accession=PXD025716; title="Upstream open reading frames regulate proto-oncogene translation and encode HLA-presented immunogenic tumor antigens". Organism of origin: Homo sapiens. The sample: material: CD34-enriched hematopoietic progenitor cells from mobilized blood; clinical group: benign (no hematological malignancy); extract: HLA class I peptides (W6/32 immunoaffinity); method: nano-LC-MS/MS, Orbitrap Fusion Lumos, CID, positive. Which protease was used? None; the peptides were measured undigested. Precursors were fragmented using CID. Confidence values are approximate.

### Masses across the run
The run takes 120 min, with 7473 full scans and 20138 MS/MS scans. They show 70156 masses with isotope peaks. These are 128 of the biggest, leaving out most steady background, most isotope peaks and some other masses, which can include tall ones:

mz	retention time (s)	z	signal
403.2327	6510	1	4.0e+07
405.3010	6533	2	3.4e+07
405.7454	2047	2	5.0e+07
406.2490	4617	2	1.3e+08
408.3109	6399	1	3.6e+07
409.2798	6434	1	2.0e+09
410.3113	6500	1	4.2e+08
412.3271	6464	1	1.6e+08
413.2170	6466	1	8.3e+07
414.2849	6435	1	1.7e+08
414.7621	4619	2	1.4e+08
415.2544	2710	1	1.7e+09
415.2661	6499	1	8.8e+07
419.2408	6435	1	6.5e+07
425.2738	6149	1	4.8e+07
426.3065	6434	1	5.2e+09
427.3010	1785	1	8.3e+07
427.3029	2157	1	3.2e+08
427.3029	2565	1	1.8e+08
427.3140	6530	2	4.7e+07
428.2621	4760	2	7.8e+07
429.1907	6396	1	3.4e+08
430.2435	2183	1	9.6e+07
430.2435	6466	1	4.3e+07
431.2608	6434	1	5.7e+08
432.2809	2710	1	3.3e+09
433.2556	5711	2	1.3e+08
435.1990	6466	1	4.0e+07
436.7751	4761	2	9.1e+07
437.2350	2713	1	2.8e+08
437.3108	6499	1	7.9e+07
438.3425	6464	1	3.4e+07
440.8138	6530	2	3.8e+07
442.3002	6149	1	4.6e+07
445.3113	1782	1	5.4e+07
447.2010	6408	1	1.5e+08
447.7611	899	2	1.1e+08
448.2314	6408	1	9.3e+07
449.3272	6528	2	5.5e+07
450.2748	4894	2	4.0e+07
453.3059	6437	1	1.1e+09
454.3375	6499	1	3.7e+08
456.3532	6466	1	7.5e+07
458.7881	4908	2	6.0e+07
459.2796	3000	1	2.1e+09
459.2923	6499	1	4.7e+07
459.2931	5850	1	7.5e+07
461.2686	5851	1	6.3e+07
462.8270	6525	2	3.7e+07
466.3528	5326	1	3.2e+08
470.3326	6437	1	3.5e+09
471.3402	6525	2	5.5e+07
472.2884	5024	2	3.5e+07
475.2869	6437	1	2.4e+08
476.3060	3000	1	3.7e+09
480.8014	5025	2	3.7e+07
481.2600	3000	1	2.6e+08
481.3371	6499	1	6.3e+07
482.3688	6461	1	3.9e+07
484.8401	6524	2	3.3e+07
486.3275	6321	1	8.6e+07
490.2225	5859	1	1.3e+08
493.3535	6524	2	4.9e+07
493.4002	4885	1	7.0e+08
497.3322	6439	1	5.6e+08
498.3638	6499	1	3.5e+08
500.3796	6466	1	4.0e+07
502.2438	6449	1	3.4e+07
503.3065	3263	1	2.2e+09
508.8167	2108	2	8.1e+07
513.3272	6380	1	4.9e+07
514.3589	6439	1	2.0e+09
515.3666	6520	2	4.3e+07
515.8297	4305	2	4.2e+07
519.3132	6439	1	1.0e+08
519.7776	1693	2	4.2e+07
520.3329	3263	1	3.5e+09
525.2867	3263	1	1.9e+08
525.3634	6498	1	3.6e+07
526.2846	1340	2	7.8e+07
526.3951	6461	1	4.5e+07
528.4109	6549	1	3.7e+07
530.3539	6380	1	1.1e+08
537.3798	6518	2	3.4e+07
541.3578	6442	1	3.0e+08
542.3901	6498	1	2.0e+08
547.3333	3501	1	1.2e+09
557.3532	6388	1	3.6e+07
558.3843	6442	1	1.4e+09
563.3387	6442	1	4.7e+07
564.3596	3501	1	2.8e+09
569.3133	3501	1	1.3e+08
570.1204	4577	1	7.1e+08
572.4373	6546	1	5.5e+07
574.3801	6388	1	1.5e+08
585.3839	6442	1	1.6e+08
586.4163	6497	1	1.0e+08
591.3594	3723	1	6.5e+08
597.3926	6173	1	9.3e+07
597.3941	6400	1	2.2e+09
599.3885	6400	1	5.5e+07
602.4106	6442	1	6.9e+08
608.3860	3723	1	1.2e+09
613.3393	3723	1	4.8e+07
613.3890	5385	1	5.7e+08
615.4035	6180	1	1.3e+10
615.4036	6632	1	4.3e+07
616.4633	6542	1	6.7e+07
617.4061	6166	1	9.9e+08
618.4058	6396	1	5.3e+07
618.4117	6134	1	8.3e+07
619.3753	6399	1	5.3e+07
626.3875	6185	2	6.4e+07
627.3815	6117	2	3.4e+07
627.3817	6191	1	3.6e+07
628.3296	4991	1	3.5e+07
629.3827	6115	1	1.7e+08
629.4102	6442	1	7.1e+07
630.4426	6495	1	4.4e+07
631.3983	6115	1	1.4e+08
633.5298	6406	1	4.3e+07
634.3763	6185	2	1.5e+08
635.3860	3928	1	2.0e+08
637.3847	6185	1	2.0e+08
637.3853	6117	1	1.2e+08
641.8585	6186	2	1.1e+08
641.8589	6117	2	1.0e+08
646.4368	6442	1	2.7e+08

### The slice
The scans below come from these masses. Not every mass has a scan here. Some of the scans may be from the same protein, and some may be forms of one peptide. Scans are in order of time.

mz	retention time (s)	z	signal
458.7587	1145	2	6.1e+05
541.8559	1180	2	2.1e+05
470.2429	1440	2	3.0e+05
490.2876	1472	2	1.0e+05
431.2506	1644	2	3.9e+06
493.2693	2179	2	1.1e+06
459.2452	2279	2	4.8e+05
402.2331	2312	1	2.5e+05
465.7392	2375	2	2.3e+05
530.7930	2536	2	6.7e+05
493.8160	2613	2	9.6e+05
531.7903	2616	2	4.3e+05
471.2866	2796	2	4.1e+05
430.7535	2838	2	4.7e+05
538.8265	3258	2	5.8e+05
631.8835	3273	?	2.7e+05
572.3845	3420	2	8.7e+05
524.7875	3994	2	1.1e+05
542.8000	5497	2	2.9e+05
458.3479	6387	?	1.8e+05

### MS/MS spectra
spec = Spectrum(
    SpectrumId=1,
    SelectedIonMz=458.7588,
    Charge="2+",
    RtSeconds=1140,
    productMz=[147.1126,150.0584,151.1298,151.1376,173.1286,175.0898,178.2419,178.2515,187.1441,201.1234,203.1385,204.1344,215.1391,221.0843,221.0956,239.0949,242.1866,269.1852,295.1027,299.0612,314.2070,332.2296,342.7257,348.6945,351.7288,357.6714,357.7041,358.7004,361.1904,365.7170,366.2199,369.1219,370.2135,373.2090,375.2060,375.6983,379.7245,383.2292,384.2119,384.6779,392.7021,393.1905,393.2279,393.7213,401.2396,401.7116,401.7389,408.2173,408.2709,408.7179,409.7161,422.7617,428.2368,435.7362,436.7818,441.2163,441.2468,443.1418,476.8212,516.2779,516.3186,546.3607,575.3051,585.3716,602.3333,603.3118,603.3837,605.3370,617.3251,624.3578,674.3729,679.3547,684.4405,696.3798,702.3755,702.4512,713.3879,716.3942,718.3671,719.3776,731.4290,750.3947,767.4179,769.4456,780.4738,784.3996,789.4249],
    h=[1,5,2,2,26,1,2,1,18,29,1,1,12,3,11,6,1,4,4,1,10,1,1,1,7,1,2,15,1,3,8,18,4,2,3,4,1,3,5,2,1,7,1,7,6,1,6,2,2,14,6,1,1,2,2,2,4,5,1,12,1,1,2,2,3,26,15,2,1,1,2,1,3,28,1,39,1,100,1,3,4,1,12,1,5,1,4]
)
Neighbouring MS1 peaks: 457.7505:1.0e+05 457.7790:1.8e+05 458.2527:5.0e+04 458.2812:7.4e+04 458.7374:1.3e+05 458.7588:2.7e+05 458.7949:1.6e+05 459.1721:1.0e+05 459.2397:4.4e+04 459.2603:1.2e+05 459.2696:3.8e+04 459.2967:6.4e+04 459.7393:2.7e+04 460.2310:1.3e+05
Annotation:
147.1126	y1
204.1344	y2
516.2779	y6
603.3118	y7
716.3942	y8
358.7004	y8^2+
201.1234	b2
314.2070	b3
401.2396	b4
713.3879	b8
441.2468	y5-H2O
383.2292	b4-H2O
173.1286	a2
Ranked matches:
1. TVISGPGTGK [near certain]
Source protein: Hematopoietic SH2 domain-containing protein (HSH2D, Q96JZ2)

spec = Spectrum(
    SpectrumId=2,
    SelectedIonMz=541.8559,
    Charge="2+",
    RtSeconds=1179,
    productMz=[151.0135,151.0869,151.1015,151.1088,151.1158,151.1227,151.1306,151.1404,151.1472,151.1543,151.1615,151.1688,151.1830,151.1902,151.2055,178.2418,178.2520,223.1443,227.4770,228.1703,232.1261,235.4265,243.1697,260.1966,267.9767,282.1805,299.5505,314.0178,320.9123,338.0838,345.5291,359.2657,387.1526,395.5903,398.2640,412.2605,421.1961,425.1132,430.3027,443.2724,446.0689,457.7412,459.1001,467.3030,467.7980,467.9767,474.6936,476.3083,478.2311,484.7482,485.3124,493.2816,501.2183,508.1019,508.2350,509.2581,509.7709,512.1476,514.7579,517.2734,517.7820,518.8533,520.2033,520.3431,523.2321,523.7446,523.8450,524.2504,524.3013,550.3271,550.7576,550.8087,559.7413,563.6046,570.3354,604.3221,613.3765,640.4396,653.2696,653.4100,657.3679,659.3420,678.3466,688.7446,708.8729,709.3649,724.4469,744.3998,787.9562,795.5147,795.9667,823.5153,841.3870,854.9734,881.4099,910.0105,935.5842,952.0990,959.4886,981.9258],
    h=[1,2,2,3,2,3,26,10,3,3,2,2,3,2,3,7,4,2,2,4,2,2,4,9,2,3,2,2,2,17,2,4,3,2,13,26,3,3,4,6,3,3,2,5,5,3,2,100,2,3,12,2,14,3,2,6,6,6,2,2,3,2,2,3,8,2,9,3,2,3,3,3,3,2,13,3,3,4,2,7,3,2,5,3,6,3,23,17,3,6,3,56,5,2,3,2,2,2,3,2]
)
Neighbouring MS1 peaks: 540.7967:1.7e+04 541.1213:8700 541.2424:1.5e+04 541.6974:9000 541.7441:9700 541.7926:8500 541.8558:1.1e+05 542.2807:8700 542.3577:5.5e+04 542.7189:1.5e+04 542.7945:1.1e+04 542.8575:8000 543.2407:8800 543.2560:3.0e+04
Annotation:
260.1966	y2
359.2657	y3
430.3027	y4
640.4396	y6
443.2724	b4
653.4100	b6
724.4469	b7
823.5153	b8
412.2605	b8^2+
476.3083	b9^2+
243.1697	y2-NH3
467.3030	b9-H2O^2+
467.7980	b9-NH3^2+
795.5147	a8
228.1703	internal VK
282.1805	internal PIA
Ranked matches:
1. RTGKPIAVKL [near certain]
Source protein: Cold shock domain-containing protein E1 (CSDE1, O75534)

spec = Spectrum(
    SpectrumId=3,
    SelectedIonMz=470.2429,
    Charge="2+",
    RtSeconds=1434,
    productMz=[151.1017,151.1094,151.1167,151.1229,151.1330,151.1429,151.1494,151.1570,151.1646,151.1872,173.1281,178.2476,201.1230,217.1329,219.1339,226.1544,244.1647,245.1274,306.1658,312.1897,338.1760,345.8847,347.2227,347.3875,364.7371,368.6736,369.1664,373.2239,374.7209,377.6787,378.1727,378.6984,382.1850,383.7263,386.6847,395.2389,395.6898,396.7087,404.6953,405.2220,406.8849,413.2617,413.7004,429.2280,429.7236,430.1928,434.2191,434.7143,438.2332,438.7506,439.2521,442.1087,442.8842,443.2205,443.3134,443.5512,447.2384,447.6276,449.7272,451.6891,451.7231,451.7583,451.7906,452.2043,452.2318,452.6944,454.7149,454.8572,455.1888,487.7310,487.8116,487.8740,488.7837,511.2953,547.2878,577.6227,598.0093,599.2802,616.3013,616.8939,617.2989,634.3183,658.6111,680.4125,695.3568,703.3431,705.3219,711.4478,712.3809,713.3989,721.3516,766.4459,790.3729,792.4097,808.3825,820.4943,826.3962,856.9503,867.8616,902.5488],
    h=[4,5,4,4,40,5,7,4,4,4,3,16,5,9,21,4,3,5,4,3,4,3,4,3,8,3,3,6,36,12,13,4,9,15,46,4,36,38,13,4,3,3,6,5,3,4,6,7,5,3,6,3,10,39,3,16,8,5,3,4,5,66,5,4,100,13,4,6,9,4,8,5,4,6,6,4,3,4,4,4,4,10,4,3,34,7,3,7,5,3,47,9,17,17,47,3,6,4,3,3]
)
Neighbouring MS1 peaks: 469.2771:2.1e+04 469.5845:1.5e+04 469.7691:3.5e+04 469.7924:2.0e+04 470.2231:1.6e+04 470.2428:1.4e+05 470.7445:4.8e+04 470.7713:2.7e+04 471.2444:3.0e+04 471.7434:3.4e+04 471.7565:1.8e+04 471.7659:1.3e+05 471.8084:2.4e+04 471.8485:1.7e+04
Annotation:
219.1339	y2
306.1658	y3
695.3568	y7
792.4097	y8
396.7087	y8^2+
245.1274	b2
373.2239	b3
547.2878	b5
634.3183	b6
721.3516	b7
808.3825	b8
404.6953	b8^2+
201.1230	y2-H2O
617.2989	b6-NH3
703.3431	b7-H2O
790.3729	b8-H2O
395.6898	b8-H2O^2+
217.1329	a2
Ranked matches:
1. FPKSSSSSL [near certain]
Source protein: Multiple C2 and transmembrane domain-containing protein 2 (MCTP2, Q6DN12)

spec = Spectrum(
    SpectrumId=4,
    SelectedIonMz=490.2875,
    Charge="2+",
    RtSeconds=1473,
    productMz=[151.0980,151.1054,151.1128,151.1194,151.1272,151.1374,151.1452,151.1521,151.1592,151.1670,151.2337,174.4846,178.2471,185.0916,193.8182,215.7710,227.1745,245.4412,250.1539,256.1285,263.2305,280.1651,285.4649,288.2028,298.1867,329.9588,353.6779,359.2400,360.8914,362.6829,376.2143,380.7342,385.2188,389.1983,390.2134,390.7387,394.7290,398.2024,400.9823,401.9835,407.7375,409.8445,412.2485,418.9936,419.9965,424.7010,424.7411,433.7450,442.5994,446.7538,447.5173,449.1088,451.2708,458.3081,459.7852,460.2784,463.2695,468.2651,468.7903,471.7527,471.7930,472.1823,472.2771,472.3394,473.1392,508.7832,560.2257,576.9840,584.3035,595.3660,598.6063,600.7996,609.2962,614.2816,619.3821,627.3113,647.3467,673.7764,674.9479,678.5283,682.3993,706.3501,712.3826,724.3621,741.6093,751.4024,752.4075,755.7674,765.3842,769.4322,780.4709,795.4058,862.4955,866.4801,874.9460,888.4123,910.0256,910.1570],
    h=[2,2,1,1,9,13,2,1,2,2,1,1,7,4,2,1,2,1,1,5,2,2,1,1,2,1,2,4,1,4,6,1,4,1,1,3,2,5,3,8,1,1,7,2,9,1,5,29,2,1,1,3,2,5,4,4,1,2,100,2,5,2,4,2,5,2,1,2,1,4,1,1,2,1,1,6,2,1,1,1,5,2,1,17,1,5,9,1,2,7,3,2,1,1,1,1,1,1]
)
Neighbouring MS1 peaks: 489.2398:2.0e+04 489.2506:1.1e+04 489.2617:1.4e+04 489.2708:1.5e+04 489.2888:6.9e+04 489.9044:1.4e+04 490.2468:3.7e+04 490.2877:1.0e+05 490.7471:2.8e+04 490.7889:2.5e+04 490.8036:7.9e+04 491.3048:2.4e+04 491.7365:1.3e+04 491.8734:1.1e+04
Annotation:
288.2028	y2
359.2400	y3
458.3081	y4
595.3660	y5
298.1867	y5^2+
682.3993	y6
769.4322	y7
385.2188	y7^2+
866.4801	y8
433.7450	y8^2+
424.7411	b8^2+
752.4075	y7-NH3
376.2143	y7-H2O^2+
280.1651	b3-H2O
Ranked matches:
1. LPSSHVARL [near certain]
Source protein: Structural maintenance of chromosomes flexible hinge domain-containing protein 1 (SMCHD1, A6NHR9)

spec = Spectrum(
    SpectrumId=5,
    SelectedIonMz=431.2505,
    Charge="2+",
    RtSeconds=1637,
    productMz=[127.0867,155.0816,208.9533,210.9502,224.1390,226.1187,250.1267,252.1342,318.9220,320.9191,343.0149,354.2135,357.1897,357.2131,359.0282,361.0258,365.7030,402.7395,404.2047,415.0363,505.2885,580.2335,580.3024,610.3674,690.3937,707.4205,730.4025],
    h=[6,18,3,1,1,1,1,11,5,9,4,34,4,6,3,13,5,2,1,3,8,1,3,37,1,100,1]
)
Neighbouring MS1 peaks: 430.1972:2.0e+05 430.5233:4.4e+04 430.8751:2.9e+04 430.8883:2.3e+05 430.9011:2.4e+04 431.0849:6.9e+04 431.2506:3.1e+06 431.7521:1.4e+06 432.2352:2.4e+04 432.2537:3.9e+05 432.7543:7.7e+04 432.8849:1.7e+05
Annotation:
357.2131	y3
610.3674	y5
707.4205	y6
354.2135	y6^2+
402.7395	y7^2+
155.0816	b2
252.1342	b3
505.2885	b5
730.4025	b7
365.7030	b7^2+
690.3937	y6-NH3
357.1897	b7-NH3^2+
127.0867	a2
224.1390	a3
226.1187	internal PQ
Ranked matches:
1. GPPPRPQL [near certain]
Source protein: Alpha-1B-glycoprotein (A1BG, P04217)

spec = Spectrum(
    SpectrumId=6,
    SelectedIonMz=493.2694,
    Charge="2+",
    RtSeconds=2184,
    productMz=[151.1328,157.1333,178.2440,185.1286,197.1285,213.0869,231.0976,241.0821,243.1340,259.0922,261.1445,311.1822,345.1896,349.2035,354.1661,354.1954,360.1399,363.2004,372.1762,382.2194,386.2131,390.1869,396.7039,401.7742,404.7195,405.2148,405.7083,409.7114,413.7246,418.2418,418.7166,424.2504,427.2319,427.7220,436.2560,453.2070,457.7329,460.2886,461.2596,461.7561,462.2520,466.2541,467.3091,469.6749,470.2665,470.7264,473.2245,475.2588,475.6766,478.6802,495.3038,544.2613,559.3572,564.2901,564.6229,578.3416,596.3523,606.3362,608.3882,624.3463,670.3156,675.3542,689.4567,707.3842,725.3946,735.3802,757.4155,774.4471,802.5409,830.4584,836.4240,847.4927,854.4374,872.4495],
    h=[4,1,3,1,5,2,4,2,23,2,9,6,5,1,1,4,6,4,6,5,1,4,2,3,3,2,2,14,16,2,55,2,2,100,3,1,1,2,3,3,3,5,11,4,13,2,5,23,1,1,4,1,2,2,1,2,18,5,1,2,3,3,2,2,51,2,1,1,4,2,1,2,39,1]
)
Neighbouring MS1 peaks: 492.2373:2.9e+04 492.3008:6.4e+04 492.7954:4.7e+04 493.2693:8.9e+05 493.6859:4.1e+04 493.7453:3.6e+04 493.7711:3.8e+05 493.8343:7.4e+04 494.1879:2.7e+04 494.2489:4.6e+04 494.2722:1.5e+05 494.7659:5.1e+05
Annotation:
261.1445	y2
390.1869	y3
675.3542	y6
311.1822	b3
382.2194	b4
495.3038	b5
596.3523	b6
725.3946	b7
363.2004	b7^2+
854.4374	b8
427.7220	b8^2+
243.1340	y2-H2O
372.1762	y3-H2O
473.2245	y4-H2O
578.3416	b6-H2O
707.3842	b7-H2O
354.1954	b7-H2O^2+
836.4240	b8-H2O
418.7166	b8-H2O^2+
467.3091	a5
157.1333	internal AL-CO
185.1286	internal AL
213.0869	internal TE-H2O
231.0976	internal TE
241.0821	internal EE-H2O
259.0922	internal EE
360.1399	internal TEE
Ranked matches:
1. GPRALTEEL [near certain]
Source protein: E3 ubiquitin-protein ligase RNF213 (RNF213, Q63HN8)

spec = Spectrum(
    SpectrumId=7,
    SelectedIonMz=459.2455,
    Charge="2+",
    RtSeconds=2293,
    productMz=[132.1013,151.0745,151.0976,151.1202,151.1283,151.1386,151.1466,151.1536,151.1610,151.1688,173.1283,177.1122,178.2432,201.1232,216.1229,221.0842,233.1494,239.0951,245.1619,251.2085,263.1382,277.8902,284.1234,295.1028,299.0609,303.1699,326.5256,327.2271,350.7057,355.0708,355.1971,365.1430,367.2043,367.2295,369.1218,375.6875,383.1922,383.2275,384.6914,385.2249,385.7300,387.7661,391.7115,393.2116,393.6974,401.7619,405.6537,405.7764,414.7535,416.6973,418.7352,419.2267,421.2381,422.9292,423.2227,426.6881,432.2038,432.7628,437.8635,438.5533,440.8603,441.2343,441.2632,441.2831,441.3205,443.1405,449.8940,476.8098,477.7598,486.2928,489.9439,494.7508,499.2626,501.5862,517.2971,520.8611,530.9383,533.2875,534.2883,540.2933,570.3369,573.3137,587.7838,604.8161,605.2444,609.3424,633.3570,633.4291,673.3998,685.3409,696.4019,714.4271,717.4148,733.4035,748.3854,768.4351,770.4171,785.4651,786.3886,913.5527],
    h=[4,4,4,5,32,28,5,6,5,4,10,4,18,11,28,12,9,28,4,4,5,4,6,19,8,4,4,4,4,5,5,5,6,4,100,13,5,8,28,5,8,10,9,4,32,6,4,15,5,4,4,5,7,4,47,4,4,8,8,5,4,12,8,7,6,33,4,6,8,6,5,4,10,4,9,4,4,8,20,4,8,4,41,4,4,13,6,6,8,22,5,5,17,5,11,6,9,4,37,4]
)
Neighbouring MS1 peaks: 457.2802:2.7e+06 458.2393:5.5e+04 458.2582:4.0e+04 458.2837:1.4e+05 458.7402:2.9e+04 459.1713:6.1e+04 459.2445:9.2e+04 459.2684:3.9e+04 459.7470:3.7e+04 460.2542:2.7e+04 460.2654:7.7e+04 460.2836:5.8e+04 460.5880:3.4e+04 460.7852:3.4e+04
Annotation:
132.1013	y1
233.1494	y2
419.2267	y3
733.4035	y6
367.2043	y6^2+
499.2626	b5
685.3409	b6
786.3886	b7
393.6974	b7^2+
384.6914	b7-H2O^2+
Ranked matches:
1. SPRASWTL [likely]
Source protein: BCAS3 microtubule associated cell migration factor (BCAS3, Q9H6U6), if the peptide is right

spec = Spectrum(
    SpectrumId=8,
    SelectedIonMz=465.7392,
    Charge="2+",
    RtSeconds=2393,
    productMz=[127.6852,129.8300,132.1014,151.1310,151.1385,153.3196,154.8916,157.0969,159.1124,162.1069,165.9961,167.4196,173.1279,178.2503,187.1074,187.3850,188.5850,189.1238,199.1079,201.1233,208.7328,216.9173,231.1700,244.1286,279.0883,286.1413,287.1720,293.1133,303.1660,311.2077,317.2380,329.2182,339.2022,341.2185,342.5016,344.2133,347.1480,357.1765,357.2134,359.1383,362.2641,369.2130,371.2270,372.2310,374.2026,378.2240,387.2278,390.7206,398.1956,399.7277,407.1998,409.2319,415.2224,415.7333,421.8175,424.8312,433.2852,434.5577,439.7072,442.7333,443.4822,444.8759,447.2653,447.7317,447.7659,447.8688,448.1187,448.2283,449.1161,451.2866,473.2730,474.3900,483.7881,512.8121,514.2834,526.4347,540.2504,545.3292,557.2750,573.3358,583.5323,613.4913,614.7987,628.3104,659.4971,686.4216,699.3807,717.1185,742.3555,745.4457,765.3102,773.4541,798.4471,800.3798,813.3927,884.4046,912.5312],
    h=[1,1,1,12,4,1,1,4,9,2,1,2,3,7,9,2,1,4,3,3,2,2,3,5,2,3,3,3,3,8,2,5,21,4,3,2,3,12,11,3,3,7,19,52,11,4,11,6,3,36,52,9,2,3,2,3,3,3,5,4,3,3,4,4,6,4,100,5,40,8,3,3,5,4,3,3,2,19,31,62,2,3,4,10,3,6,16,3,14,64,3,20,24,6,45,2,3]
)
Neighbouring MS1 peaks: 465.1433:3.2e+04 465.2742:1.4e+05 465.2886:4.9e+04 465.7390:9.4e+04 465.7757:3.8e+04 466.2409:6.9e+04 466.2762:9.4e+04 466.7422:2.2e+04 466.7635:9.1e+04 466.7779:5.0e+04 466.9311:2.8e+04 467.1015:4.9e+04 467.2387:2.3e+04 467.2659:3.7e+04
Annotation:
189.1238	y2
303.1660	y3
374.2026	y4
473.2730	y5
359.1383	b3
557.2750	b5
628.3104	b6
742.3555	b7
813.3927	b8
286.1413	y3-NH3
357.1765	y4-NH3
540.2504	b5-NH3
Ranked matches:
1. NPM(ox)VVANAV [very likely]
Source protein: AP-1 complex subunit beta-1 (AP1B1, Q10567) (or a close relative)

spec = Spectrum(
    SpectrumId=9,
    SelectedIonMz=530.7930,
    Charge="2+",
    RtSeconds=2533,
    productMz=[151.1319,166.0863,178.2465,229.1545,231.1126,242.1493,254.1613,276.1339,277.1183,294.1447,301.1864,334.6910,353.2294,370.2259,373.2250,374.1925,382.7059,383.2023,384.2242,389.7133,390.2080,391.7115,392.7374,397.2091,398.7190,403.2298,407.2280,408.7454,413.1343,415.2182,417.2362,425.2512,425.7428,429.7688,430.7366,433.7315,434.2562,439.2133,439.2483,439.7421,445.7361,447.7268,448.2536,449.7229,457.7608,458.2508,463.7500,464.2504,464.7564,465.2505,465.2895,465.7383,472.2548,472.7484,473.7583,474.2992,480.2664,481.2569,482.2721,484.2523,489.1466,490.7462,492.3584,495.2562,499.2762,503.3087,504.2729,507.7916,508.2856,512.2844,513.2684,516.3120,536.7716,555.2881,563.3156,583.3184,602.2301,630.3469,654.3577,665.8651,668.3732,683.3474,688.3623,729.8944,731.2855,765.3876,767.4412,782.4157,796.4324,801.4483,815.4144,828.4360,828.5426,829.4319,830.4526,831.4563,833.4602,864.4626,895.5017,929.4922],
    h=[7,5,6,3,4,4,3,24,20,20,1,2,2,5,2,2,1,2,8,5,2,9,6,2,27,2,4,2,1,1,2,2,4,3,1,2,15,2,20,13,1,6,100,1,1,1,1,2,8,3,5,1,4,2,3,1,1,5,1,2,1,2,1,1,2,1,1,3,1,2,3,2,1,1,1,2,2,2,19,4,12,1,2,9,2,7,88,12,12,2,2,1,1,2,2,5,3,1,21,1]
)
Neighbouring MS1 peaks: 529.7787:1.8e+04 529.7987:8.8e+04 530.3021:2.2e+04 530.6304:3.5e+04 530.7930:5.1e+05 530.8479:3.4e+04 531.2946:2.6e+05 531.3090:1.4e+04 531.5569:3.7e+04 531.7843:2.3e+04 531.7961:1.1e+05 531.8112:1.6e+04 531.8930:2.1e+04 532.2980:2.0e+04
Annotation:
166.0863	y1
294.1447	y2
407.2280	y3
864.4626	y7
481.2569	y8^2+
353.2294	b3
482.2721	b4
583.3184	b5
654.3577	b6
767.4412	b7
384.2242	b7^2+
895.5017	b8
448.2536	b8^2+
276.1339	y2-H2O
277.1183	y2-NH3
472.2548	y8-H2O^2+
472.7484	y8-NH3^2+
465.2505	b4-NH3
439.2483	b8-H2O^2+
439.7421	b8-NH3^2+
242.1493	internal IQ
254.1613	internal PR
383.2023	internal PRE
415.2182	internal ETAI
484.2523	internal PRET
555.2881	internal PRETA
668.3732	internal PRETAI
Ranked matches:
1. VPRETAIQF [near certain]
Source protein: Small RNA 2'-O-methyltransferase (HENMT1, Q5T8I9)

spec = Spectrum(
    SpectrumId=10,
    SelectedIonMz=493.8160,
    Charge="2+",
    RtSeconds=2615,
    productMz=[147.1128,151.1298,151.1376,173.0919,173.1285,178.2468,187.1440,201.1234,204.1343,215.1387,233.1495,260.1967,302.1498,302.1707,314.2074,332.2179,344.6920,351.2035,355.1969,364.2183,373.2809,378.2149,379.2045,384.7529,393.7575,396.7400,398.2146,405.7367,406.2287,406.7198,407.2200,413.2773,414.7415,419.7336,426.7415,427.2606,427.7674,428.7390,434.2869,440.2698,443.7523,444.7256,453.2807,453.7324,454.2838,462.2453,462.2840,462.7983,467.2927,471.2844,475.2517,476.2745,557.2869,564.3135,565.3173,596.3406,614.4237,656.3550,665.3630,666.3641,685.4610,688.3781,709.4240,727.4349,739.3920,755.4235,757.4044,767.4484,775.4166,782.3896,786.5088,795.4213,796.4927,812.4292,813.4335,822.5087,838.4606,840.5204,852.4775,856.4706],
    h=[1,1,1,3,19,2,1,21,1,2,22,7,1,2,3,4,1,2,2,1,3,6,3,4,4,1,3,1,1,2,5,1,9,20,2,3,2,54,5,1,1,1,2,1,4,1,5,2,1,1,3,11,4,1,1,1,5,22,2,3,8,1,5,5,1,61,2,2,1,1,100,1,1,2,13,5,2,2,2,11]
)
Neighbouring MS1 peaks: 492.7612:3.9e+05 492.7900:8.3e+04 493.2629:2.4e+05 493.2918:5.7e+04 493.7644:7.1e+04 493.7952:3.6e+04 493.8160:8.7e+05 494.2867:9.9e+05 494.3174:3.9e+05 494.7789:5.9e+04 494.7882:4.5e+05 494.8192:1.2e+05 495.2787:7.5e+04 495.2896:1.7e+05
Annotation:
147.1128	y1
260.1967	y2
373.2809	y3
614.4237	y5
685.4610	y6
786.5088	y7
393.7575	y7^2+
201.1234	b2
302.1707	b3
727.4349	b7
840.5204	b8
384.7529	y7-H2O^2+
434.2869	y8-H2O^2+
355.1969	b4-H2O
596.3406	b6-H2O
709.4240	b7-H2O
822.5087	b8-H2O
173.1285	a2
Ranked matches:
1. TVTAQILLK [near certain]
Source protein: Eukaryotic translation initiation factor 3 subunit K (EIF3K, Q9UBQ5)
Probable co-eluting peptide: M(ox)PRGVVVTL/2 at m/z 494.29, with y2 233.1495, y3 332.2179, b5 557.2869, b6 656.3550, b7 755.4235, b8 856.4706

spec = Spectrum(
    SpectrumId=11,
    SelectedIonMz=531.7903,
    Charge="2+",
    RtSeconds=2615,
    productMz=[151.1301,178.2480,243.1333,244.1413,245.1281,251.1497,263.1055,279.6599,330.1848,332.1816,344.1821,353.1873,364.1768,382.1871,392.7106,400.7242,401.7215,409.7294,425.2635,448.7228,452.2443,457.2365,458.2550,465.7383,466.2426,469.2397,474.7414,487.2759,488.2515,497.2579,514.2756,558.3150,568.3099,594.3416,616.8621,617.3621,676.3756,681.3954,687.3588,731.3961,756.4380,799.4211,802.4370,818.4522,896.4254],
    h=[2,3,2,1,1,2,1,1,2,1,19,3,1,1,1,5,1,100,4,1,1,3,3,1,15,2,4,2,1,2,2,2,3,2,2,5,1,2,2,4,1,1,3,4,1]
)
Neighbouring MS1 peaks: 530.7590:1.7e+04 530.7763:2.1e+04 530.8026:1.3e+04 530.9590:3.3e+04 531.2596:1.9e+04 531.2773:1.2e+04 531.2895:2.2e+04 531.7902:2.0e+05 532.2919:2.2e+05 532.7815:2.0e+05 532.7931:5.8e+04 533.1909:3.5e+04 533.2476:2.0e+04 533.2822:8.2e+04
Annotation:
332.1816	y3
469.2397	y4
568.3099	y5
681.3954	y6
818.4522	y7
409.7294	y7^2+
458.2550	y8^2+
245.1281	b2
382.1871	b3
594.3416	b5
731.3961	b6
802.4370	b7
401.7215	b7^2+
466.2426	b8^2+
243.1333	y2-H2O
400.7242	y7-H2O^2+
364.1768	b3-H2O
457.2365	b8-H2O^2+
251.1497	internal HL
487.2759	internal HLVH
Ranked matches:
1. FPHLVHAEL [near certain]
Source protein: Mitochondrial Rho GTPase 2 (RHOT2, Q8IXI1)

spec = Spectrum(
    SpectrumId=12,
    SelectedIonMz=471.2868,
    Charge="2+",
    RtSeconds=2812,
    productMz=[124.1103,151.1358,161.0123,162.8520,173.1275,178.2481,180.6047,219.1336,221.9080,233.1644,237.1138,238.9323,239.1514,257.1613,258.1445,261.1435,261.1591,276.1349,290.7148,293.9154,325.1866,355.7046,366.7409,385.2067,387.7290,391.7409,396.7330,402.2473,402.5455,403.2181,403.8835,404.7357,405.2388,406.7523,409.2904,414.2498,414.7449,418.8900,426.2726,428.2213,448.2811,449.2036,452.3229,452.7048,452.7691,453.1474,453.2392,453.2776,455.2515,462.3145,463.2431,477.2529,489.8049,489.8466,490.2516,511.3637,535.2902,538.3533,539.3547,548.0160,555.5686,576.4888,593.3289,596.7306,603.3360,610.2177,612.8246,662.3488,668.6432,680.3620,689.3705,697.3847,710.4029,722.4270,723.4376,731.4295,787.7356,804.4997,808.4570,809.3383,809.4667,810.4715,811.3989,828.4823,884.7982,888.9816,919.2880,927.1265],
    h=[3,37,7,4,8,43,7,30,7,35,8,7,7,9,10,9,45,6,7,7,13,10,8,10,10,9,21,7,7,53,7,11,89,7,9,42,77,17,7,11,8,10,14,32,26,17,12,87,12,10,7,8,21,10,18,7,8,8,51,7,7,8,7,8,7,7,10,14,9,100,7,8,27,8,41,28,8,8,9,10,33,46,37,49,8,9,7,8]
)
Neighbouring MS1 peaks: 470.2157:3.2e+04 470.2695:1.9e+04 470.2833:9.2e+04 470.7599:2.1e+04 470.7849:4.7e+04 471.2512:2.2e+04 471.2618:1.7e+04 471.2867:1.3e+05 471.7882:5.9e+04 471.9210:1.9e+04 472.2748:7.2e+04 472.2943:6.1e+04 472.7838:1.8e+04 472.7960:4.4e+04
Annotation:
219.1336	y2
403.2181	y4
490.2516	y5
603.3360	y6
731.4295	y7
828.4823	y8
414.7449	y8^2+
452.3229	b4
539.3547	b5
723.4376	b7
810.4715	b8
385.2067	y4-H2O
396.7330	b8-H2O^2+
511.3637	a5
426.2726	internal PKIS
Ranked matches:
1. LPKISPSSL [near certain]
Source protein: Ubiquitin carboxyl-terminal hydrolase 15 (USP15, Q9Y4E8)

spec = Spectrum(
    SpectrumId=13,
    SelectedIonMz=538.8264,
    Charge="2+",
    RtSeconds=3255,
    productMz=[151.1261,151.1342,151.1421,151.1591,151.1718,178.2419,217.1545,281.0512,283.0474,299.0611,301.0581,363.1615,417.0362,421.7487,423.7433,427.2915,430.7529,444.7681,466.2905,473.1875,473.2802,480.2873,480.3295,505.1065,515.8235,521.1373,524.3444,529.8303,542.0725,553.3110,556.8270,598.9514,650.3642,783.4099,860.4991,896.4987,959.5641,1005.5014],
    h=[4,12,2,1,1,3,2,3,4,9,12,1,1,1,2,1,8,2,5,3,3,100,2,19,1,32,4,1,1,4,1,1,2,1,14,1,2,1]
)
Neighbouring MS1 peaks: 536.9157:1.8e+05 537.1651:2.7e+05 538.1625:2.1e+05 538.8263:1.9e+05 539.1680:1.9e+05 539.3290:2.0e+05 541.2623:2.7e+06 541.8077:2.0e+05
Annotation:
217.1545	y2
427.2915	y4
524.3444	y5
553.3110	b5
650.3642	b6
860.4991	b8
430.7529	b8^2+
959.5641	b9
480.2873	b9^2+
421.7487	b8-H2O^2+
Ranked matches:
1. APRDLPPLVV [very likely]
Source protein: Biogenesis of lysosome-related organelles complex 1 subunit 3 (BLOC1S3, Q6QNY0)

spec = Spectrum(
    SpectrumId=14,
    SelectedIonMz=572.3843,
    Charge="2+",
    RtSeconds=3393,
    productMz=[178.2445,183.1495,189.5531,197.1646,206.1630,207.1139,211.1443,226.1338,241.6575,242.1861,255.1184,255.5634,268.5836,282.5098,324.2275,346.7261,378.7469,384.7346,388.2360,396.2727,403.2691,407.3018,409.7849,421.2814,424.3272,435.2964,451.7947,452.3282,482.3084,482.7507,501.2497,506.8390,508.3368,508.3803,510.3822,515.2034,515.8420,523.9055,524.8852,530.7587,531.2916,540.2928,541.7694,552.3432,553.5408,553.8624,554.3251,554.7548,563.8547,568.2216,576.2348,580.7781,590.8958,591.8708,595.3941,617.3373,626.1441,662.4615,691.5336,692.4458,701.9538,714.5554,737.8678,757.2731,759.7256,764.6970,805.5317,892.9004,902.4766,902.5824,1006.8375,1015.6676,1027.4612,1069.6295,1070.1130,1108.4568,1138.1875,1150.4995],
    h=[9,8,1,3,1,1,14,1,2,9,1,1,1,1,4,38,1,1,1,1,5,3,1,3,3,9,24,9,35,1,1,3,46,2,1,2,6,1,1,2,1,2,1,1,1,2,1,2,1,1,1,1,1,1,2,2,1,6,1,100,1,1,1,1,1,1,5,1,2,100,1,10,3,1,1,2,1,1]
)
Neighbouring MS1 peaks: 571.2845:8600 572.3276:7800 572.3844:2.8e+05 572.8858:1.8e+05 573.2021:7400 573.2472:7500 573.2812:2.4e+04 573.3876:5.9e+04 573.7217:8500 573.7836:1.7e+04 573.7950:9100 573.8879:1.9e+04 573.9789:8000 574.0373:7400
Annotation:
482.3084	y4
595.3941	y5
692.4458	y6
346.7261	y6^2+
805.5317	y7
403.2691	y7^2+
902.5824	y8
451.7947	y8^2+
1015.6676	y9
508.3368	y9^2+
242.1861	b2
452.3282	b4
662.4615	b6
506.8390	b9^2+
435.2964	b4-NH3
424.3272	a4
183.1495	internal LP-CO
211.1443	internal LP
324.2275	internal LPL
421.2814	internal LPLP
Ranked matches:
1. KLPLPLPPRL [near certain]
Source protein: Hematopoietic SH2 domain-containing protein (HSH2D, Q96JZ2)

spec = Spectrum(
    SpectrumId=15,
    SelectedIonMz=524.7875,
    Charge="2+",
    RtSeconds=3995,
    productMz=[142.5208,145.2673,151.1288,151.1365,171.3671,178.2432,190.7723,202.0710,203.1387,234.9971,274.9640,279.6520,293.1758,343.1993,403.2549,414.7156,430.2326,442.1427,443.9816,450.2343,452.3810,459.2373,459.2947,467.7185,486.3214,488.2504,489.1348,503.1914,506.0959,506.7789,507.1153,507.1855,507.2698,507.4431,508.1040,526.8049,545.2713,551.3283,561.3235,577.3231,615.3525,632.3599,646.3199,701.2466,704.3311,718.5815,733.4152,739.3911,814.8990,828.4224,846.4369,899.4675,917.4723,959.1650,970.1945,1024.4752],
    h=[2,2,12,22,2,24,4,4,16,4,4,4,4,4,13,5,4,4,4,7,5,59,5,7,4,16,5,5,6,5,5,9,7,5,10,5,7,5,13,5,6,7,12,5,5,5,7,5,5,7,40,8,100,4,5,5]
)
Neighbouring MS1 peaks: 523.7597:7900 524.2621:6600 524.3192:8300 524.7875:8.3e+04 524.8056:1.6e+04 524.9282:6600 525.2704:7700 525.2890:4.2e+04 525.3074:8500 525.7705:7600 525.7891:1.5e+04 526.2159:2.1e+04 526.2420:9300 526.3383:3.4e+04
Annotation:
203.1387	y2
403.2549	y4
561.3235	y6
632.3599	y7
733.4152	y8
488.2504	b5
545.2713	b6
646.3199	b7
846.4369	b9
917.4723	b10
828.4224	b9-H2O
899.4675	b10-H2O
Ranked matches:
1. APFTAGTSLAL [near certain]
Source protein: Apolipoprotein L3 (APOL3, O95236)

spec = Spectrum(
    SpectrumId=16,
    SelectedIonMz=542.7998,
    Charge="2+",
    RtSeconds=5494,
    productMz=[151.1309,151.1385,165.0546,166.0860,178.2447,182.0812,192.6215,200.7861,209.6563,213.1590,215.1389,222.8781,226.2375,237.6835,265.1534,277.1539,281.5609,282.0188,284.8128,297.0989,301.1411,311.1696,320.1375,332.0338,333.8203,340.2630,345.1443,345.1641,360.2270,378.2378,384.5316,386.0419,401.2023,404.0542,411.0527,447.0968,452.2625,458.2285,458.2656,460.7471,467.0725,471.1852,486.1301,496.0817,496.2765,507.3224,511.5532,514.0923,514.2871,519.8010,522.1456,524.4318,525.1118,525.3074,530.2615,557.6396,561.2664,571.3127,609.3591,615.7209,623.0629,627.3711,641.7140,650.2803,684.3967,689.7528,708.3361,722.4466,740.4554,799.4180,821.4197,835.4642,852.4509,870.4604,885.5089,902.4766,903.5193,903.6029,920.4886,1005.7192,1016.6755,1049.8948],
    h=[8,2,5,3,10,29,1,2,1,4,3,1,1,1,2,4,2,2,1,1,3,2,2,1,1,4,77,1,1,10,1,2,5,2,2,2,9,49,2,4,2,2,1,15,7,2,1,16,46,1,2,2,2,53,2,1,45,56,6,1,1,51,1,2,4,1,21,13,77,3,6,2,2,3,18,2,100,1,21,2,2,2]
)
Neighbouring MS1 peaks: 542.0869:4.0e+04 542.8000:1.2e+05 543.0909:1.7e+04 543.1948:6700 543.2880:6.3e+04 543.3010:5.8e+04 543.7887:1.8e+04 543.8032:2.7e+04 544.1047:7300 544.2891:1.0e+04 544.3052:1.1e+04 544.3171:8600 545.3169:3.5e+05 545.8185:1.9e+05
Annotation:
182.0812	y1
345.1443	y2
458.2285	y3
571.3127	y4
684.3967	y5
799.4180	y6
870.4604	y7
215.1389	b2
401.2023	b4
514.2871	b5
627.3711	b6
740.4554	b7
903.5193	b8
852.4509	y7-H2O
496.2765	b5-H2O
609.3591	b6-H2O
722.4466	b7-H2O
885.5089	b8-H2O
277.1539	internal LY
Ranked matches:
1. TLADILLYY [near certain]
Source protein: Eukaryotic translation elongation factor 1 epsilon-1 (EEF1E1, O43324)

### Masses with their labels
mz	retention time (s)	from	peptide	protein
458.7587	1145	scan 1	TVISGPGTGK	HSH2D
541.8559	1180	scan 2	RTGKPIAVKL	CSDE1
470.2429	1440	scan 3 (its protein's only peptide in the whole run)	FPKSSSSSL	MCTP2 (rests on one peptide)
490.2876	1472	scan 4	LPSSHVARL	SMCHD1
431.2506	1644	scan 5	GPPPRPQL	A1BG
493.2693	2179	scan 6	GPRALTEEL	RNF213
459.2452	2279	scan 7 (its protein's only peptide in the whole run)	SPRASWTL (uncertain)	BCAS3, if the peptide is right (rests on one peptide)
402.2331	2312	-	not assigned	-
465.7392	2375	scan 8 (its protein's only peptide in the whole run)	NPM(ox)VVANAV	AP1B1 (or a close relative) (rests on one peptide)
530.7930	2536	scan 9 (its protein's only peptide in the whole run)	VPRETAIQF	HENMT1 (rests on one peptide)
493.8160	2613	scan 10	TVTAQILLK	EIF3K
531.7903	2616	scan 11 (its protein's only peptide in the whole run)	FPHLVHAEL	RHOT2 (rests on one peptide)
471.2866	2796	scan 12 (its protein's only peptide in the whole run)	LPKISPSSL	USP15 (rests on one peptide)
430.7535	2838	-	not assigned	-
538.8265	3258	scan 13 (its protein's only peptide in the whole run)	APRDLPPLVV	BLOC1S3 (rests on one peptide)
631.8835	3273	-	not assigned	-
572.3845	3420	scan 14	KLPLPLPPRL	HSH2D
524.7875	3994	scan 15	APFTAGTSLAL	APOL3
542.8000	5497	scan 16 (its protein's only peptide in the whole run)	TLADILLYY	EEF1E1 (rests on one peptide)
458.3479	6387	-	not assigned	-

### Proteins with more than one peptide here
- Scans 1 and 14: 2 peptides of Hematopoietic SH2 domain-containing protein (HSH2D, Q96JZ2). These scans cover residues 6-15 and 240-249 of its 352 residues.